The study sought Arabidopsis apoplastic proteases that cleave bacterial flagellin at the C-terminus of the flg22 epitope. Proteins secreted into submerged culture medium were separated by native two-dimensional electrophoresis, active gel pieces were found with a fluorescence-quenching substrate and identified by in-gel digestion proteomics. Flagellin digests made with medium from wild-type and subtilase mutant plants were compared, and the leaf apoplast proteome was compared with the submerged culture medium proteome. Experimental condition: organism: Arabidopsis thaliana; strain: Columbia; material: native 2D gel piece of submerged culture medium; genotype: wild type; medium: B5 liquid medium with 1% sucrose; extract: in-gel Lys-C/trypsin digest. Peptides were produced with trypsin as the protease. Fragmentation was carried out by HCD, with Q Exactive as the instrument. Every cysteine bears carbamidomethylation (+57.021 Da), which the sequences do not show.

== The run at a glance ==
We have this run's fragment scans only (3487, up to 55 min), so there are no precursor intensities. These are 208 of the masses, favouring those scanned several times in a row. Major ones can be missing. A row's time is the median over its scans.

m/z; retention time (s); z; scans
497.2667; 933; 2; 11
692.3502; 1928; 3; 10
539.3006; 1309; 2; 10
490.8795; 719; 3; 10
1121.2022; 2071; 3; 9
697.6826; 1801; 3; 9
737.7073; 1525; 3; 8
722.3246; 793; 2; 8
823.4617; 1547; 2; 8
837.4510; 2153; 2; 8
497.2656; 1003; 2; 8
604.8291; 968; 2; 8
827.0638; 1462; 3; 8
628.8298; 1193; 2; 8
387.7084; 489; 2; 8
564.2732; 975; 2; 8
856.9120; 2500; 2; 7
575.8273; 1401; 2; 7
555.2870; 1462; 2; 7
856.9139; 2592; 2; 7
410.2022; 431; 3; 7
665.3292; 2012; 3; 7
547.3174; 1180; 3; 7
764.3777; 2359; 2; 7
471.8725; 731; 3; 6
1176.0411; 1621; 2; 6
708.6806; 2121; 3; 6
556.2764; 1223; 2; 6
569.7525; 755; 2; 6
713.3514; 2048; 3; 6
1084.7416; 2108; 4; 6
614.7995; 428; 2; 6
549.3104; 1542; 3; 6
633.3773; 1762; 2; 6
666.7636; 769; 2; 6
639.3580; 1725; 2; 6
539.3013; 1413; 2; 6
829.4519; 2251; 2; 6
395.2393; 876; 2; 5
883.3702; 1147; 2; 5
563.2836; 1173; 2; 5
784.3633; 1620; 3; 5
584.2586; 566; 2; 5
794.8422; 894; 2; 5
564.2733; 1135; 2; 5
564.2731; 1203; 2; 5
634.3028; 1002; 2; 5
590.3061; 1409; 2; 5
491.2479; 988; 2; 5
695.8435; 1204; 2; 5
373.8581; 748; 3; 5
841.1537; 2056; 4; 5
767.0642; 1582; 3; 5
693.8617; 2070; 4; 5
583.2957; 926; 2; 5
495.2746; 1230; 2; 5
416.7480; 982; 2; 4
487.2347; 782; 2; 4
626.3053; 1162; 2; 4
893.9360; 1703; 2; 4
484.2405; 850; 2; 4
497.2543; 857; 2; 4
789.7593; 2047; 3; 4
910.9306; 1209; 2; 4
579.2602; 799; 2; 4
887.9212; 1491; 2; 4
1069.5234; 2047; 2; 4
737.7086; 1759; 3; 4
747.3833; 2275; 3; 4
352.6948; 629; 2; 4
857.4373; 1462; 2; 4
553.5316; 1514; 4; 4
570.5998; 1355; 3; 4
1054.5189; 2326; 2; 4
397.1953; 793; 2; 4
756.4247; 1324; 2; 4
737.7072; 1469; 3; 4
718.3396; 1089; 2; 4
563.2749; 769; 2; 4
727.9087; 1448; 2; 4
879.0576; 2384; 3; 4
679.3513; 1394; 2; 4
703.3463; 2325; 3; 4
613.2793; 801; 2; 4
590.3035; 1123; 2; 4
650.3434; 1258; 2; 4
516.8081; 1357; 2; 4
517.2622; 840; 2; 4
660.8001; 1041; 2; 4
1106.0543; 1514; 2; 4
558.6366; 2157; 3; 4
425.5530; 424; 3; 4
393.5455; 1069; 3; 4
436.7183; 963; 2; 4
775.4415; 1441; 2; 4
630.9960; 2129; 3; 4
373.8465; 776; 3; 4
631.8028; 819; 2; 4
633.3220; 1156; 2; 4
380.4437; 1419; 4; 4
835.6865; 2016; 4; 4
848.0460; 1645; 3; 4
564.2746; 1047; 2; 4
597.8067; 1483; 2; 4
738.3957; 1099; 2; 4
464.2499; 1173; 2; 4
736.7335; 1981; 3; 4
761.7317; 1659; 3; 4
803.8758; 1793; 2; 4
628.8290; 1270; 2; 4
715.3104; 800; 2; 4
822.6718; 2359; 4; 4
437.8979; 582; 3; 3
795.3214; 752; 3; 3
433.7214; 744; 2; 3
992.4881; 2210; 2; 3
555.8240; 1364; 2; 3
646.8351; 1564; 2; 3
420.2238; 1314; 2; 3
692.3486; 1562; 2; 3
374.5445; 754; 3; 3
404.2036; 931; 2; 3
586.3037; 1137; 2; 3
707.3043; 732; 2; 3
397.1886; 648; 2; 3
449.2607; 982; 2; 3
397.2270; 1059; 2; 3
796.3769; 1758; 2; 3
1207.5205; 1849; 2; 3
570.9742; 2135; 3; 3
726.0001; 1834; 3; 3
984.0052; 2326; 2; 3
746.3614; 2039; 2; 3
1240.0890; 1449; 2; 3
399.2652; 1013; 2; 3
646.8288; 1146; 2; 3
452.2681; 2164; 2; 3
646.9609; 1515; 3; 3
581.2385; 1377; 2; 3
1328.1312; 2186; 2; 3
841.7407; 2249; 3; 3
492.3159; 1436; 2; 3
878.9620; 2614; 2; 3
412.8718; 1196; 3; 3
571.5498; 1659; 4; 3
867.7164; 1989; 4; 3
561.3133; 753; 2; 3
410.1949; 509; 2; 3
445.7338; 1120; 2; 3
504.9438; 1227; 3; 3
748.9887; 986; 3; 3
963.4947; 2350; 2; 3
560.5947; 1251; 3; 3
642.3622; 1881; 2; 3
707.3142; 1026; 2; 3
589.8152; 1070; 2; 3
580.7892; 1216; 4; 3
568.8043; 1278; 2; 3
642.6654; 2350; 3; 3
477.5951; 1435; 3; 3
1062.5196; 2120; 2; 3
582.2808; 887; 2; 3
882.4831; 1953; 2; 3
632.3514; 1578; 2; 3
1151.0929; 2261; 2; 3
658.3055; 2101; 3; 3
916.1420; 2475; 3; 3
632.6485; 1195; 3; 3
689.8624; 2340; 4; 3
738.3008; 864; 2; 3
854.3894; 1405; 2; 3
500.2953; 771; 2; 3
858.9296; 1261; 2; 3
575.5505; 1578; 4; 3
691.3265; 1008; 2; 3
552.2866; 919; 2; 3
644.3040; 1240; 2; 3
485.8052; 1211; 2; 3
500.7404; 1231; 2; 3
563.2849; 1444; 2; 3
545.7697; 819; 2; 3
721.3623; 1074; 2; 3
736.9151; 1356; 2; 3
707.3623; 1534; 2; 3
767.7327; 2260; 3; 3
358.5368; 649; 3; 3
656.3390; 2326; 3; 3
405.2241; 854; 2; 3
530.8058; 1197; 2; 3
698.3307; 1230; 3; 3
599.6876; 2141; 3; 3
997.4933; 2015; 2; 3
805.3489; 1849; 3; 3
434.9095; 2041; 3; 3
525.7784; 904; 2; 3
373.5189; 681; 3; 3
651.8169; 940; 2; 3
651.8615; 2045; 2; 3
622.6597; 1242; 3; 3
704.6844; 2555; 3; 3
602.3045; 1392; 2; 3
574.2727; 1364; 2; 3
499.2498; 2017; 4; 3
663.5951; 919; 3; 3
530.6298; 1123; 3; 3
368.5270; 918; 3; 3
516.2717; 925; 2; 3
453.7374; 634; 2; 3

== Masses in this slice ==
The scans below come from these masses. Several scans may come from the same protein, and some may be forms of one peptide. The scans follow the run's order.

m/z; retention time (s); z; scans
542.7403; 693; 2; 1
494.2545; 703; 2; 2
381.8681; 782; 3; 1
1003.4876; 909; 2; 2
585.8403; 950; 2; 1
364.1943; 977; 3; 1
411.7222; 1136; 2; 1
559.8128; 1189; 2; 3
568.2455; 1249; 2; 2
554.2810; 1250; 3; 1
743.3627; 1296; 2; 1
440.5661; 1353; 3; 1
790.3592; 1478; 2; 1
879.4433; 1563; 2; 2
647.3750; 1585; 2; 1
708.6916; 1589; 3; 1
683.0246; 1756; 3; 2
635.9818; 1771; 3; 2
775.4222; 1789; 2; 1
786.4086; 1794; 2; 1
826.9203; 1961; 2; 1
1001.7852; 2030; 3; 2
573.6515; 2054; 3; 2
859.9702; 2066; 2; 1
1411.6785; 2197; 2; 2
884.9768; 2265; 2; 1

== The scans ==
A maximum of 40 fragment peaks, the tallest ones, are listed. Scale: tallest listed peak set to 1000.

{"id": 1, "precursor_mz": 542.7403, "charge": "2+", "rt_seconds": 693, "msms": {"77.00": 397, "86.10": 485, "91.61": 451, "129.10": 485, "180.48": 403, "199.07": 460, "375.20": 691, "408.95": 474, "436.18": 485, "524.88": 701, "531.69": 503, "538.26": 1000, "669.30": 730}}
Best candidate: ESAQMYAER 90%
Protein: Cytosolic endo-beta-N-acetylglucosaminidase 1 (ENGASE1, F4JZC2, Arabidopsis thaliana) (or a close relative)
Fragment assignments:
* 538.26 = y4+
* 669.30 = y5+
* 375.20 = y3+
* 199.07 = b2-H2O+

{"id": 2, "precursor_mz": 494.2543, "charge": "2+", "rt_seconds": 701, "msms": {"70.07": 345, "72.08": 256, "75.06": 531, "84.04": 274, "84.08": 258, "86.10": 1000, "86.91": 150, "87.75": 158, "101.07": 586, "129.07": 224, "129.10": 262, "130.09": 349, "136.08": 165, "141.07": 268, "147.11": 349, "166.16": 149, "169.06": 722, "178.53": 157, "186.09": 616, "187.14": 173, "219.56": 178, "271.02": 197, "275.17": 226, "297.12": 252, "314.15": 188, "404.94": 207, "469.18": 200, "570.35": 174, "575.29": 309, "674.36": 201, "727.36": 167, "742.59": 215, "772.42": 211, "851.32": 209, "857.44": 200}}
Best candidate: GQQVNWQK 99%
Protein: Beta-fructofuranosidase, insoluble isoenzyme CWINV3 (CWINV3, Q67XZ3, Arabidopsis thaliana)
Fragment assignments:
* 169.06 = b2-NH3+
* 186.09 = b2+
* 101.07 = immonium Q
* 130.09 = y1-NH3+
* 147.11 = y1+
* 575.29 = y4+
* 84.04 = immonium Q-NH3
* 129.10 = y1-H2O+
* 84.08 = immonium K-NH3
* 72.08 = immonium V
* 297.12 = b3-NH3+
* 275.17 = y2+
* 674.36 = y5+
* 314.15 = b3+

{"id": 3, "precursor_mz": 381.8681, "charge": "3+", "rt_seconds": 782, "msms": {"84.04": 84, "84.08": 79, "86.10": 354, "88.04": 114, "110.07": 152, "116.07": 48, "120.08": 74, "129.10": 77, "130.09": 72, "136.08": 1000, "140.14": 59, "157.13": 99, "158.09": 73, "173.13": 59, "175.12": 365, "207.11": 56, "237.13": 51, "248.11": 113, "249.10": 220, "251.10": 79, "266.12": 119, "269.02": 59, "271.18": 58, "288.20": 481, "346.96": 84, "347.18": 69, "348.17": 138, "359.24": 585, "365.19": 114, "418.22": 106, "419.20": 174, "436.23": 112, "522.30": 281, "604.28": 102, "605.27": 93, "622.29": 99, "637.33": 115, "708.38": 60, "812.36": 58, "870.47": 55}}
Best candidate: QHVAADYALR 99%
Protein: Alpha-mannosidase At3g26720 (At3g26720, P94078, Arabidopsis thaliana)
Fragment assignments:
* 136.08 = immonium Y
* 359.24 = y3+
* 288.20 = y2+
* 175.12 = y1+
* 86.10 = immonium L/I
* 522.30 = y4+
* 249.10 = b2-NH3+
* 419.20 = b4-NH3+
* 110.07 = immonium H
* 348.17 = b3-NH3+
* 266.12 = b2+
* 637.33 = y5+
* 88.04 = immonium D
* 365.19 = b3+
* 248.11 = b2-H2O+
* 436.23 = b4+
* 418.22 = b4-H2O+
* 604.28 = b6-H2O+
* 622.29 = b6+
* 84.04 = immonium Q-NH3
* 158.09 = y1-NH3+
* 347.18 = b3-H2O+
* 271.18 = y2-NH3+
* 237.13 = int(HV)

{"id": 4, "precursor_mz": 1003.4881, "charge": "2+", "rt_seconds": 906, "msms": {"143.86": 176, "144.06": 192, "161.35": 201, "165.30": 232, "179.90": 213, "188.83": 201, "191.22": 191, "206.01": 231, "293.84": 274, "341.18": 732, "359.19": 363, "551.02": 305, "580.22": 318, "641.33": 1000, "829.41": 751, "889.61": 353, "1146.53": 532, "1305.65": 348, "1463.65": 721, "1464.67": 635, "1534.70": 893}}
Best candidate: VSTAIATDTTTDTSPPSQGR 90%
Protein: Glucan endo-1,3-beta-glucosidase, acidic isoform (BG2, P33157, Arabidopsis thaliana)
Fragment assignments:
* 641.33 = y6+
* 1534.70 = y15+
* 829.41 = y8+
* 341.18 = b4-H2O+
* 1463.65 = y14+
* 1146.53 = y11+
* 359.19 = b4+

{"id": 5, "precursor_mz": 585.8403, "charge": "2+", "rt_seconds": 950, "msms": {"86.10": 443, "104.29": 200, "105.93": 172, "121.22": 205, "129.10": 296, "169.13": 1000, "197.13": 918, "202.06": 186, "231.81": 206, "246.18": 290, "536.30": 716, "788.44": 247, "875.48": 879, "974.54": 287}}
Best candidate: VPVSSENVIVK 99%
Protein: Alpha-mannosidase At3g26720 (At3g26720, P94078, Arabidopsis thaliana)
Fragment assignments:
* 169.13 = a2+
* 197.13 = b2+
* 875.48 = y8+
* 536.30 = y10++
* 86.10 = immonium L/I
* 129.10 = y1-H2O+
* 246.18 = y2+
* 974.54 = y9+
* 788.44 = y7+

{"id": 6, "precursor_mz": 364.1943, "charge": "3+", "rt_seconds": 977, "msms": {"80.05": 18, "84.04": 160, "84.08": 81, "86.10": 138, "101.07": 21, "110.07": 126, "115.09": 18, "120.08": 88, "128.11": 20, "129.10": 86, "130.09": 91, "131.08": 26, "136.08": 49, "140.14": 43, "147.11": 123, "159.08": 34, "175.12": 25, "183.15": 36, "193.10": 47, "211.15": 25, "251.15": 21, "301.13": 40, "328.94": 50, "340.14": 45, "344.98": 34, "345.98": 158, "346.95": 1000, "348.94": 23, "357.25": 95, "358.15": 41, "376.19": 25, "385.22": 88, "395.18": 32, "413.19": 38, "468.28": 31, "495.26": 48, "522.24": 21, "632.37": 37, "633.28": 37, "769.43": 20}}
Best candidate: TGYHFQPLK 99%
Protein: Beta-fructofuranosidase, insoluble isoenzyme CWINV3 (CWINV3, Q67XZ3, Arabidopsis thaliana)
Fragment assignments:
* 84.04 = immonium Q-NH3
* 86.10 = immonium L/I
* 110.07 = immonium H
* 147.11 = y1+
* 357.25 = y3+
* 130.09 = y1-NH3+
* 385.22 = y6++
* 120.08 = immonium F
* 129.10 = y1-H2O+
* 84.08 = immonium K-NH3
* 136.08 = immonium Y
* 495.26 = y8++
* 358.15 = int(GYH)
* 413.19 = int(HFQ)
* 632.37 = y5+
* 159.08 = b2+
* 468.28 = y4-NH3+
* 131.08 = a2+
* 101.07 = immonium Q
* 769.43 = y6+

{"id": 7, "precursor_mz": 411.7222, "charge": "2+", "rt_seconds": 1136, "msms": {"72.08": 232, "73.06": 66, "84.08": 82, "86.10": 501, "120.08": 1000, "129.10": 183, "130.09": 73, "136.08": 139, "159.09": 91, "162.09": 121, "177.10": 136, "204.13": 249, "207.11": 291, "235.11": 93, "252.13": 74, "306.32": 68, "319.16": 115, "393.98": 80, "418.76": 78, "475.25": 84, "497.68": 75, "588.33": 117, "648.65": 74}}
Best candidate: FSLGVDGK 99%
Protein: Jacalin-related lectin 8 (JAL8, F4IB94, Arabidopsis thaliana)
Fragment assignments:
* 120.08 = immonium F
* 86.10 = immonium L/I
* 207.11 = a2+
* 204.13 = y2+
* 72.08 = immonium V
* 129.10 = y1-H2O+
* 588.33 = y6+
* 319.16 = y3+
* 235.11 = b2+
* 475.25 = y5+
* 84.08 = immonium K-NH3
* 130.09 = y1-NH3+

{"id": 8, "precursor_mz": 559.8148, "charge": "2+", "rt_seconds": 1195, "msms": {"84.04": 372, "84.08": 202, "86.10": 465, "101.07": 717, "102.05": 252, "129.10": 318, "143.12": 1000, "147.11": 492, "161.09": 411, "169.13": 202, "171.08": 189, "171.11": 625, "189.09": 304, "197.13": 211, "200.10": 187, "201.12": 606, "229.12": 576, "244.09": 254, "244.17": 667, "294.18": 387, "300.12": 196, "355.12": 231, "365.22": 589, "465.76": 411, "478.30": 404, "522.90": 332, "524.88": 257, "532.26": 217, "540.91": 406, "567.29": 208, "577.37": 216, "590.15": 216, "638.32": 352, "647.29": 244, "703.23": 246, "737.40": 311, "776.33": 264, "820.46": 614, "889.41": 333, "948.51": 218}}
Best candidate: VAQDQVLAFK 99%
Protein: Endochitinase CHI (CHI, O24603, Arabidopsis thaliana)
Fragment assignments:
* 143.12 = a2+
* 101.07 = immonium Q
* 171.11 = b2+
* 820.46 = y7+
* 365.22 = y3+
* 147.11 = y1+
* 86.10 = immonium L/I
* 465.76 = y8-H2O++
* 478.30 = y4+
* 294.18 = y2+
* 84.04 = immonium Q-NH3
* 129.10 = y1-H2O+
* 948.51 = y8+
* 577.37 = y5+
* 84.08 = immonium K-NH3

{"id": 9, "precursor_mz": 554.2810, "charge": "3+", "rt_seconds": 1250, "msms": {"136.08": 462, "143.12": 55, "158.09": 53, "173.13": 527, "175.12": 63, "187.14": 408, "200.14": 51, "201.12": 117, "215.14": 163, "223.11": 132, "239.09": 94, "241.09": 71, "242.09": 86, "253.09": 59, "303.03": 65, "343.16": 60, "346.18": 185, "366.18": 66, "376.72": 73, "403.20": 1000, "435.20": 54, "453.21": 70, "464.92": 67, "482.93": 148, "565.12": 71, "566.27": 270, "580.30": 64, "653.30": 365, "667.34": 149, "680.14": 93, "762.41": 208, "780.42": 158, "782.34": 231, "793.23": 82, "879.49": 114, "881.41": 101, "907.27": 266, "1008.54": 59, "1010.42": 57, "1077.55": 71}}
Best candidate: TLIDHSIVESYGGGGR 99%
Protein: Beta-fructofuranosidase, insoluble isoenzyme CWINV3 (CWINV3, Q67XZ3, Arabidopsis thaliana)
Fragment assignments:
* 403.20 = y5+
* 173.13 = int(SI-CO)
* 136.08 = immonium Y
* 187.14 = a2+
* 653.30 = y7+
* 566.27 = y6+
* 782.34 = y8+
* 762.41 = b7-H2O+
* 346.18 = y4+
* 215.14 = b2+
* 780.42 = b7+
* 667.34 = b6+
* 201.12 = int(SI)
* 879.49 = b8+
* 881.41 = y9+
* 1077.55 = b10-H2O+
* 453.21 = int(IDHS)
* 366.18 = int(IDH)
* 580.30 = b5+
* 175.12 = y1+
* 1008.54 = b9+
* 253.09 = int(DH)
* 158.09 = y1-NH3+

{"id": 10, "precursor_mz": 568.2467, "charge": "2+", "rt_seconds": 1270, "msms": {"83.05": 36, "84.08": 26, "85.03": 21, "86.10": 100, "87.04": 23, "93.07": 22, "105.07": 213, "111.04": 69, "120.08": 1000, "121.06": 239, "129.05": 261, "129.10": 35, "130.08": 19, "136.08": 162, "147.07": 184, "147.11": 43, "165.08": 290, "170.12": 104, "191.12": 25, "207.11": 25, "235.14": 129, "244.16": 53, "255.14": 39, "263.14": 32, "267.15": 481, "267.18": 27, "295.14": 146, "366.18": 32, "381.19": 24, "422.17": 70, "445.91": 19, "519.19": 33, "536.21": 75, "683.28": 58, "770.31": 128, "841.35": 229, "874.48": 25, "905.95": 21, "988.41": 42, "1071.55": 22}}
Best candidate: FFASFNCDK 99%
Protein: HIPL1 protein (HIPL1, Q9SSG3, Arabidopsis thaliana) (or a close relative)
Fragment assignments:
* 120.08 = immonium F
* 267.15 = a2+
* 841.35 = y7+
* 295.14 = b2+
* 770.31 = y6+
* 536.21 = y4+
* 422.17 = y3+
* 683.28 = y5+
* 147.11 = y1+
* 988.41 = y8+
* 129.10 = y1-H2O+
* 519.19 = y4-NH3+
* 366.18 = b3+
* 84.08 = immonium K-NH3
* 130.08 = y1-NH3+

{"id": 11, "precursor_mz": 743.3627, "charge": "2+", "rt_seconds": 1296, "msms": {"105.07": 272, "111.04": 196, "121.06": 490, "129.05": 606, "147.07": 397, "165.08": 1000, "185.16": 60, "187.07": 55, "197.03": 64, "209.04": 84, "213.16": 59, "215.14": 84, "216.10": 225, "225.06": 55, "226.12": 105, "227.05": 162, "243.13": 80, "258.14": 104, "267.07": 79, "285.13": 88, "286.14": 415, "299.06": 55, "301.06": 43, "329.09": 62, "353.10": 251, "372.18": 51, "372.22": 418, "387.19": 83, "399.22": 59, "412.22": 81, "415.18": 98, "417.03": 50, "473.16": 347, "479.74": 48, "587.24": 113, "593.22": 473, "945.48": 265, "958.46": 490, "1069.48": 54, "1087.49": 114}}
Best candidate: ADVIEPSWTDPQK 90%
Protein: Beta-fructofuranosidase, insoluble isoenzyme CWINV3 (CWINV3, Q67XZ3, Arabidopsis thaliana)
Fragment assignments:
* 958.46 = y8+
* 372.22 = y3+
* 286.14 = b3+
* 1087.49 = y9+
* 587.24 = int(PSWTD)
* 258.14 = a3+
* 399.22 = b4+
* 187.07 = b2+
* 1069.48 = y9-H2O+
* 479.74 = y8++

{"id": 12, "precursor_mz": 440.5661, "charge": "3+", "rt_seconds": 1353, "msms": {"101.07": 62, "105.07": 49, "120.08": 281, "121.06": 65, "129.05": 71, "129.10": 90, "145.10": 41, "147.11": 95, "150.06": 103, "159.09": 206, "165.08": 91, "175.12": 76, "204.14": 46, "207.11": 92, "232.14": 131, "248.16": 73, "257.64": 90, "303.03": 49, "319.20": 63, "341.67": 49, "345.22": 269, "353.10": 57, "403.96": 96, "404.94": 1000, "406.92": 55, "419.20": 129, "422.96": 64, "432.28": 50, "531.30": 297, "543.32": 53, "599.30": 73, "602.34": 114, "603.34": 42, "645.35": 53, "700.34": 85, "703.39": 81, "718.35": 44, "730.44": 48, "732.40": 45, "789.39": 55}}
Best candidate: FRDPTTAWLGR 99%
Protein: Beta-fructofuranosidase, insoluble isoenzyme CWINV3 (CWINV3, Q67XZ3, Arabidopsis thaliana)
Fragment assignments:
* 531.30 = y4+
* 120.08 = immonium F
* 345.22 = y3+
* 159.09 = immonium W
* 232.14 = y2+
* 419.20 = b3+
* 602.34 = y5+
* 257.64 = y4-NH3++
* 700.34 = b6-H2O+
* 703.39 = y6+
* 175.12 = y1+
* 599.30 = b5-H2O+
* 789.39 = b7+
* 718.35 = b6+

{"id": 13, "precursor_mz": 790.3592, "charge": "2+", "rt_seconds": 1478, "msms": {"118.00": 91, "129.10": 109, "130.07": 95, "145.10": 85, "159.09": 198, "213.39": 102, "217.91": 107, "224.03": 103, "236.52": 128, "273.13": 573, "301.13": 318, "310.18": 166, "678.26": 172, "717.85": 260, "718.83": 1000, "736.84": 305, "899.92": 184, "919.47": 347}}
Best candidate: NWMNDPNGPMIYK 90%
Protein: Beta-fructofuranosidase, insoluble isoenzyme CWINV3 (CWINV3, Q67XZ3, Arabidopsis thaliana) (or a close relative)
Fragment assignments:
* 273.13 = a2+
* 919.47 = y8+
* 301.13 = b2+
* 159.09 = immonium W
* 310.18 = y2+
* 129.10 = y1-H2O+

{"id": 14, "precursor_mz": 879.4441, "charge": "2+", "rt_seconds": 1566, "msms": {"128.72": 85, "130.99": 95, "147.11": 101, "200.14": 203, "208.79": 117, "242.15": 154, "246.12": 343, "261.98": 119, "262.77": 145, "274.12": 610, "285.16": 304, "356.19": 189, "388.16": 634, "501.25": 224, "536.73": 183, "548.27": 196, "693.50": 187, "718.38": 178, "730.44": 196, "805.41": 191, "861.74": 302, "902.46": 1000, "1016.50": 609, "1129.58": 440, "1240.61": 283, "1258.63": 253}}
Best candidate: SWNIQINPSGLGTGEGK 99%
Protein: MATH domain-containing protein (At3g20370, A0A384KW99, Arabidopsis thaliana)
Fragment assignments:
* 902.46 = y10+
* 388.16 = b3+
* 274.12 = b2+
* 1016.50 = y11+
* 1129.58 = y12+
* 246.12 = a2+
* 1240.61 = y13-NH3+
* 501.25 = b4+
* 548.27 = y6+
* 805.41 = y9+
* 356.19 = int(NIQ)
* 718.38 = y8+
* 242.15 = int(IQ)
* 147.11 = y1+

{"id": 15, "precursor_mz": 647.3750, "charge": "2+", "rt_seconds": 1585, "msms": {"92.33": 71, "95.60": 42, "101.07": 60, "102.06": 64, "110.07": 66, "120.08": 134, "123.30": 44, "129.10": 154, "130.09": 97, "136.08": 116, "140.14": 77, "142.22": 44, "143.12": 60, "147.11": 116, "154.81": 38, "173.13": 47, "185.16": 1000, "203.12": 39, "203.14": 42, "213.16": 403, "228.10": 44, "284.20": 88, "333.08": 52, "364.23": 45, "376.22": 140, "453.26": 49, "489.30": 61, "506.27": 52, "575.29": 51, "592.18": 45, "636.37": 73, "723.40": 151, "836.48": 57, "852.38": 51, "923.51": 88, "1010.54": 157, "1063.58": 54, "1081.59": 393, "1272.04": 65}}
Best candidate: LVASSLSFLSAAK 99%
Protein: Alpha-mannosidase At3g26720 (At3g26720, P94078, Arabidopsis thaliana)
Fragment assignments:
* 185.16 = a2+
* 213.16 = b2+
* 1081.59 = y11+
* 1010.54 = y10+
* 129.10 = y1-H2O+
* 723.40 = y7+
* 376.22 = y4+
* 120.08 = immonium F
* 147.11 = y1+
* 130.09 = y1-NH3+
* 284.20 = b3+
* 923.51 = y9+
* 636.37 = y6+
* 489.30 = y5+
* 836.48 = y8+
* 1063.58 = y11-H2O+
* 453.26 = y9-H2O++

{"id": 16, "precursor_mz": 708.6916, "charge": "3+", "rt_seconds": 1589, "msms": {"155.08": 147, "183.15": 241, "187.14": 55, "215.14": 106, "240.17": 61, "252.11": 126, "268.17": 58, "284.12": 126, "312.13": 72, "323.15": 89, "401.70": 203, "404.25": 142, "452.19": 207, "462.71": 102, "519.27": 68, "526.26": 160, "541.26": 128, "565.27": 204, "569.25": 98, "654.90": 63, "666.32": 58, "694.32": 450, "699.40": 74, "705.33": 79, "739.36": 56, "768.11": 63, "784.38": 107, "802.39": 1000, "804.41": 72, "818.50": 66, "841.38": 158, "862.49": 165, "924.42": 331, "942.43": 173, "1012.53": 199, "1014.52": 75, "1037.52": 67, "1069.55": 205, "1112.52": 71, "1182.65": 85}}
Best candidate: NHAEIEFTIGPIPADDGISK 99%
Protein: Alpha-mannosidase At3g26720 (At3g26720, P94078, Arabidopsis thaliana)
Fragment assignments:
* 802.39 = y8+
* 694.32 = b6+
* 924.42 = b8-H2O+
* 452.19 = b4+
* 1069.55 = y11+
* 565.27 = b5+
* 401.70 = y8++
* 1012.53 = y10+
* 942.43 = b8+
* 841.38 = b7+
* 155.08 = int(GP)
* 404.25 = y4+
* 252.11 = b2+
* 284.12 = int(PAD)
* 784.38 = y8-H2O+
* 215.14 = int(TI)
* 462.71 = b8-H2O++
* 569.25 = int(PADDGI)
* 323.15 = b3+
* 1182.65 = y12+
* 705.33 = y7+
* 1112.52 = b10+
* 519.27 = y5+
* 666.32 = a6+
* 268.17 = int(IGP)
* 187.14 = int(TI-CO)

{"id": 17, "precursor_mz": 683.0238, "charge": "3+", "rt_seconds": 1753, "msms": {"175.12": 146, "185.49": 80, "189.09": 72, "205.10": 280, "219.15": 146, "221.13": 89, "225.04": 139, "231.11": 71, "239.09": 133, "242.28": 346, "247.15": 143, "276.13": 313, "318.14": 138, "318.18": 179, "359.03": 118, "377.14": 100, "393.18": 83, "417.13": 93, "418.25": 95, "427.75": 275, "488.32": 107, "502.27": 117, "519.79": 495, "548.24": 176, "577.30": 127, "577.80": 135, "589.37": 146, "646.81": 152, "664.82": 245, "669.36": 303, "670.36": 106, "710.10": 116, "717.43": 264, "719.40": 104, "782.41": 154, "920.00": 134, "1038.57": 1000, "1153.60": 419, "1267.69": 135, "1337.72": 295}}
Best candidate: STFGAFVAIDPSHQTISLR 99%
Protein: Beta-fructofuranosidase, insoluble isoenzyme CWINV3 (CWINV3, Q67XZ3, Arabidopsis thaliana)
Fragment assignments:
* 1038.57 = y9+
* 519.79 = y9++
* 1153.60 = y10+
* 276.13 = int(FGA)
* 669.36 = y12++
* 1337.72 = y12+
* 205.10 = int(FG)
* 427.75 = y7++
* 717.43 = y6+
* 318.18 = int(AFV)
* 219.15 = int(FV-CO)
* 175.12 = y1+
* 589.37 = y5+
* 247.15 = int(FV)
* 318.14 = b3-H2O+
* 577.30 = y10++
* 488.32 = y4+
* 393.18 = b4+
* 189.09 = b2+

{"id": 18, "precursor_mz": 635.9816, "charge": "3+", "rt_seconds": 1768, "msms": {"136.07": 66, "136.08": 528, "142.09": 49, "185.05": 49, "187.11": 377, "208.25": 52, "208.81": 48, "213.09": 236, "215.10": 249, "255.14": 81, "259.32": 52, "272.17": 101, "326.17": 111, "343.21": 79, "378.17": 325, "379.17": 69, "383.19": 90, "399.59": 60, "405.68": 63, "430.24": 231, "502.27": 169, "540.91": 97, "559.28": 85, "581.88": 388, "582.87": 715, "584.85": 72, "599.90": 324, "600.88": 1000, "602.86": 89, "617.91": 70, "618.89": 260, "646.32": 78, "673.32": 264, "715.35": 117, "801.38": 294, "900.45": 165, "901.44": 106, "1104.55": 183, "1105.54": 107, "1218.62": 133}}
Best candidate: DVYVPDLGFVQNESAPR 99%
Protein: Beta-fructofuranosidase, insoluble isoenzyme CWINV3 (CWINV3, Q67XZ3, Arabidopsis thaliana)
Fragment assignments:
* 136.08 = immonium Y
* 187.11 = a2+
* 378.17 = b3+
* 801.38 = y7+
* 673.32 = y6+
* 215.10 = b2+
* 213.09 = int(PD)
* 430.24 = y4+
* 1104.55 = y10+
* 900.45 = y8+
* 326.17 = int(PDL)
* 272.17 = y2+
* 383.19 = int(PDLG)
* 559.28 = y5+
* 255.14 = y2-NH3+
* 343.21 = y3+

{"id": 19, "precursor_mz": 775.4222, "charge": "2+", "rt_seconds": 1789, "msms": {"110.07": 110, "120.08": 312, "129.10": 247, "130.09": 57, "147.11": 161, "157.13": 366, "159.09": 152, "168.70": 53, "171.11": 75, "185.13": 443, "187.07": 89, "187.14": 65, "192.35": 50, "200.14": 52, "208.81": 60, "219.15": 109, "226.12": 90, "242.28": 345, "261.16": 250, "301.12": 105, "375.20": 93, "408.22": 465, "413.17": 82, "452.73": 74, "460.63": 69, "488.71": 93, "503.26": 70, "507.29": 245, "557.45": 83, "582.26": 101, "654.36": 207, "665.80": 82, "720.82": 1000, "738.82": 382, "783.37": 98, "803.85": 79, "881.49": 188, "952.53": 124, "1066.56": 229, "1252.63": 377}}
Best candidate: LAIGENANLFVFNK 99%
Protein: Beta-fructofuranosidase, insoluble isoenzyme CWINV3 (CWINV3, Q67XZ3, Arabidopsis thaliana)
Fragment assignments:
* 408.22 = y3+
* 185.13 = b2+
* 1252.63 = y11+
* 157.13 = a2+
* 120.08 = immonium F
* 261.16 = y2+
* 129.10 = y1-H2O+
* 507.29 = y4+
* 1066.56 = y9+
* 654.36 = y5+
* 881.49 = y7+
* 147.11 = y1+
* 952.53 = y8+
* 301.12 = int(GEN)
* 375.20 = int(NLF)
* 187.07 = int(GE)
* 171.11 = int(IG)
* 130.09 = y1-NH3+

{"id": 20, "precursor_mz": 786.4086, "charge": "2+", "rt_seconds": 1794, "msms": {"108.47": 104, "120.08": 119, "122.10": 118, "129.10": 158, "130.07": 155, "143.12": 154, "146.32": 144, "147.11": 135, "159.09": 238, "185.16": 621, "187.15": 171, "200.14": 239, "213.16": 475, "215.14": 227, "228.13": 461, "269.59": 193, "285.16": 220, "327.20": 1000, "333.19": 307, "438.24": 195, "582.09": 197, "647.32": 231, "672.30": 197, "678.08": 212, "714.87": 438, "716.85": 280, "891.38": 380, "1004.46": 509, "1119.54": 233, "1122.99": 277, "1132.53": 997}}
Best candidate: VLNLGAIEDGADAWK 99%
Protein: Protein trichome birefringence-like 37 (TBL37, O22960, Arabidopsis thaliana)
Fragment assignments:
* 327.20 = b3+
* 1132.53 = y11+
* 185.16 = a2+
* 1004.46 = y9+
* 213.16 = b2+
* 228.13 = int(LN)
* 891.38 = y8+
* 333.19 = y2+
* 200.14 = int(LN-CO)
* 159.09 = immonium W
* 647.32 = y6+
* 285.16 = int(NLG)
* 129.10 = y1-H2O+
* 147.11 = y1+

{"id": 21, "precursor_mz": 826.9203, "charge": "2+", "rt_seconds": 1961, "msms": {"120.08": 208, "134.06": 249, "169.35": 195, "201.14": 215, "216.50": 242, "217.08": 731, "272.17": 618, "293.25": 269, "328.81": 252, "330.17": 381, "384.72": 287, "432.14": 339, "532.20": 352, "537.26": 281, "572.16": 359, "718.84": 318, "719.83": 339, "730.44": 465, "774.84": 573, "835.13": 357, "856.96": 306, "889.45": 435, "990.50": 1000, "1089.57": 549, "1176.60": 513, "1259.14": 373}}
Best candidate: SELFSVTENFLNPR 99%
Protein: MATH domain-containing protein (At3g20370, A0A384KW99, Arabidopsis thaliana)
Fragment assignments:
* 990.50 = y8+
* 217.08 = b2+
* 272.17 = y2+
* 1089.57 = y9+
* 1176.60 = y10+
* 889.45 = y7+
* 330.17 = b3+
* 120.08 = immonium F

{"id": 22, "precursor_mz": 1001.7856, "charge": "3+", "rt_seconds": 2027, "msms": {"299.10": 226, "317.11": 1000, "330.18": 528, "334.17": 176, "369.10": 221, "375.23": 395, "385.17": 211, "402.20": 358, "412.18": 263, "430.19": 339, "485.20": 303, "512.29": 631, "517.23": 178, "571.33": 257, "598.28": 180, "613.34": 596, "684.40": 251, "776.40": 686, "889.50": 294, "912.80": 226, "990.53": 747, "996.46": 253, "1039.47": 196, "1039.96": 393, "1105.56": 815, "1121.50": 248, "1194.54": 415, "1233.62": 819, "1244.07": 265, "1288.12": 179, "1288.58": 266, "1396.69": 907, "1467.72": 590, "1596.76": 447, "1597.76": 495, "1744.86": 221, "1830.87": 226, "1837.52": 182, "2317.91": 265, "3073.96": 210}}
Best candidate: SGGDLSVFYSCSFEAYQDTLYTHSLR 99%
Protein: Probable pectinesterase/pectinesterase inhibitor 20 (PME20, O22256, Arabidopsis thaliana)
Fragment assignments:
* 317.11 = b4+
* 1396.69 = y11+
* 1233.62 = y10+
* 1105.56 = y9+
* 990.53 = y8+
* 776.40 = y6+
* 512.29 = y4+
* 613.34 = y5+
* 1467.72 = y12+
* 1597.76 = y13+ isotope
* 1596.76 = y13+
* 1194.54 = y19++
* 375.23 = y3+
* 402.20 = a5+
* 430.19 = b5+
* 1244.07 = y20++
* 412.18 = b5-H2O+
* 1830.87 = y15+
* 299.10 = b4-H2O+
* 1039.47 = y17++
* 598.28 = b7-H2O+
* 517.23 = b6+
* 334.17 = int(SVF)

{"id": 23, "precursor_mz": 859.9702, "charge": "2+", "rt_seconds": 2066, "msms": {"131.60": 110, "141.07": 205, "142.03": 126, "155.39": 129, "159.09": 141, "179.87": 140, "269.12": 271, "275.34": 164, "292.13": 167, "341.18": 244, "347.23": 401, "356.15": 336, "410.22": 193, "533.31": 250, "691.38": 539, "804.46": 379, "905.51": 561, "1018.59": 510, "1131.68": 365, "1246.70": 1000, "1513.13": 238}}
Best candidate: GTQSVDILTLSAWSLK 99%
Protein: Beta-fructofuranosidase, insoluble isoenzyme CWINV3 (CWINV3, Q67XZ3, Arabidopsis thaliana)
Fragment assignments:
* 1246.70 = y11+
* 905.51 = y8+
* 691.38 = y6+
* 1018.59 = y9+
* 347.23 = y3+
* 804.46 = y7+
* 1131.68 = y10+
* 356.15 = b4-H2O+
* 269.12 = b3-H2O+
* 533.31 = y4+
* 141.07 = b2-H2O+
* 159.09 = immonium W

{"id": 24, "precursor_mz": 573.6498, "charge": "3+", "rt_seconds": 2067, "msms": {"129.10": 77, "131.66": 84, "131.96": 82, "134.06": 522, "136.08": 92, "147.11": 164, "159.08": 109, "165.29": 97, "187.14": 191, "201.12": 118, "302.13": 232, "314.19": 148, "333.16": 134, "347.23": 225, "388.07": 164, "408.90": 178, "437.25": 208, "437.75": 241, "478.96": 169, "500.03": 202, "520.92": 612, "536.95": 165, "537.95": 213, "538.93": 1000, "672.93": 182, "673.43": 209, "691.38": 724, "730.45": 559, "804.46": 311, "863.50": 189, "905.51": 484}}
Same neutral mass as scan 23, at another charge and at about the same time. Shared peaks include scan 23's y3+, y6+, y7+ and y8+.
Best candidate: GTQSVDILTLSAWSLK 90%
Protein: Beta-fructofuranosidase, insoluble isoenzyme CWINV3 (CWINV3, Q67XZ3, Arabidopsis thaliana)
Fragment assignments:
* 691.38 = y6+
* 905.51 = y8+
* 804.46 = y7+
* 302.13 = int(SVD)
* 347.23 = y3+
* 147.11 = y1+
* 159.08 = b2+
* 129.10 = y1-H2O+

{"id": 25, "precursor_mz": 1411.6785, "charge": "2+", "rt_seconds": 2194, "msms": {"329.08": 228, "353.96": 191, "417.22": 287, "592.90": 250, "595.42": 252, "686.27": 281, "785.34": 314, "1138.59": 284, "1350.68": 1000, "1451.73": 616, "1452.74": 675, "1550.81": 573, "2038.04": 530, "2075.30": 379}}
Best candidate: SSGGGGDPAVSLEGTVTPDFFNSILNQR 90%
Protein: Endochitinase CHI (CHI, O24603, Arabidopsis thaliana)
Fragment assignments:
* 1350.68 = y11+
* 1452.74 = y12+ isotope
* 1451.73 = y12+
* 1550.81 = y13+
* 2038.04 = y18+
* 785.34 = b10+
* 417.22 = y3+
* 1138.59 = y9+
* 686.27 = b9+

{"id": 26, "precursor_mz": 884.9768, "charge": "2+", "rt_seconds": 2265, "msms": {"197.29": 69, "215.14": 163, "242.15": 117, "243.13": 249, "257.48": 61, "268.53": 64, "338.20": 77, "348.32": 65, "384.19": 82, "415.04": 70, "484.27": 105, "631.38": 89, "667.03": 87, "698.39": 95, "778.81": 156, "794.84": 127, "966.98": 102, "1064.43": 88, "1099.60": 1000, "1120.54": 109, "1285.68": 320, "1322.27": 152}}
Best candidate: ELLQWPIEEIETLR 90%
Protein: Beta-fructofuranosidase, insoluble isoenzyme CWINV3 (CWINV3, Q67XZ3, Arabidopsis thaliana)
Fragment assignments:
* 1099.60 = y9+
* 1285.68 = y10+
* 243.13 = b2+
* 215.14 = a2+
* 242.15 = int(LQ)
* 484.27 = b4+
* 631.38 = y5+
* 338.20 = b3-H2O+

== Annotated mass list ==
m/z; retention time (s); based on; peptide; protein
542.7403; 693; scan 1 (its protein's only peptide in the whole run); ESAQMYAER; ENGASE1 (or a close relative) (rests on one peptide)
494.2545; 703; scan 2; GQQVNWQK; CWINV3
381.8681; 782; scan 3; QHVAADYALR; At3g26720
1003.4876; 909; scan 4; VSTAIATDTTTDTSPPSQGR; BG2
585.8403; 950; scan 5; VPVSSENVIVK; At3g26720
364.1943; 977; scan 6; TGYHFQPLK; CWINV3
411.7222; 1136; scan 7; FSLGVDGK; JAL8
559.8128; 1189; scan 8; VAQDQVLAFK; CHI
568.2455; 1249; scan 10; FFASFNCDK; HIPL1 (or a close relative)
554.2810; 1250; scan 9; TLIDHSIVESYGGGGR; CWINV3
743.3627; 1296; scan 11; ADVIEPSWTDPQK; CWINV3
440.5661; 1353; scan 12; FRDPTTAWLGR; CWINV3
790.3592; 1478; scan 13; NWMNDPNGPMIYK; CWINV3 (or a close relative)
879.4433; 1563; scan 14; SWNIQINPSGLGTGEGK; MATH domain-containing protein (A0A384KW99)
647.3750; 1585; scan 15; LVASSLSFLSAAK; At3g26720
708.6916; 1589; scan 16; NHAEIEFTIGPIPADDGISK; At3g26720
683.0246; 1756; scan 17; STFGAFVAIDPSHQTISLR; CWINV3
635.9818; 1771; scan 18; DVYVPDLGFVQNESAPR; CWINV3
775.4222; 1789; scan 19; LAIGENANLFVFNK; CWINV3
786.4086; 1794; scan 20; VLNLGAIEDGADAWK; TBL37
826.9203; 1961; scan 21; SELFSVTENFLNPR; MATH domain-containing protein (A0A384KW99)
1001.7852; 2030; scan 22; SGGDLSVFYSCSFEAYQDTLYTHSLR; PME20
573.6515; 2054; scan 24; GTQSVDILTLSAWSLK; CWINV3
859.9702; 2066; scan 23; GTQSVDILTLSAWSLK; CWINV3
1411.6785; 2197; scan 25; SSGGGGDPAVSLEGTVTPDFFNSILNQR; CHI
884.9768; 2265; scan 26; ELLQWPIEEIETLR; CWINV3

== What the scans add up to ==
- Scans 2, 6, 9, 11, 12, 13, 17, 18, 19, 23, 24 and 26: 11 peptides of Beta-fructofuranosidase, insoluble isoenzyme CWINV3 (CWINV3, Q67XZ3, Arabidopsis thaliana). These scans cover residues 40-61, 178-188, 286-302, 360-381, 414-426, 495-529 and 540-569 of its 594 residues. 1 of the peptides could also come from a close relative.
- Scans 3, 5, 15 and 16: 4 peptides of Alpha-mannosidase At3g26720 (At3g26720, P94078, Arabidopsis thaliana). These scans cover residues 419-428, 439-451, 505-515 and 698-717 of its 1019 residues.
- Scans 8 and 25: 2 peptides of Endochitinase CHI (CHI, O24603, Arabidopsis thaliana). These scans cover residues 66-93 and 205-214 of its 277 residues.
- Scans 14 and 21: 2 peptides of MATH domain-containing protein (At3g20370, A0A384KW99, Arabidopsis thaliana). These scans cover residues 227-240 and 267-283 of its 379 residues.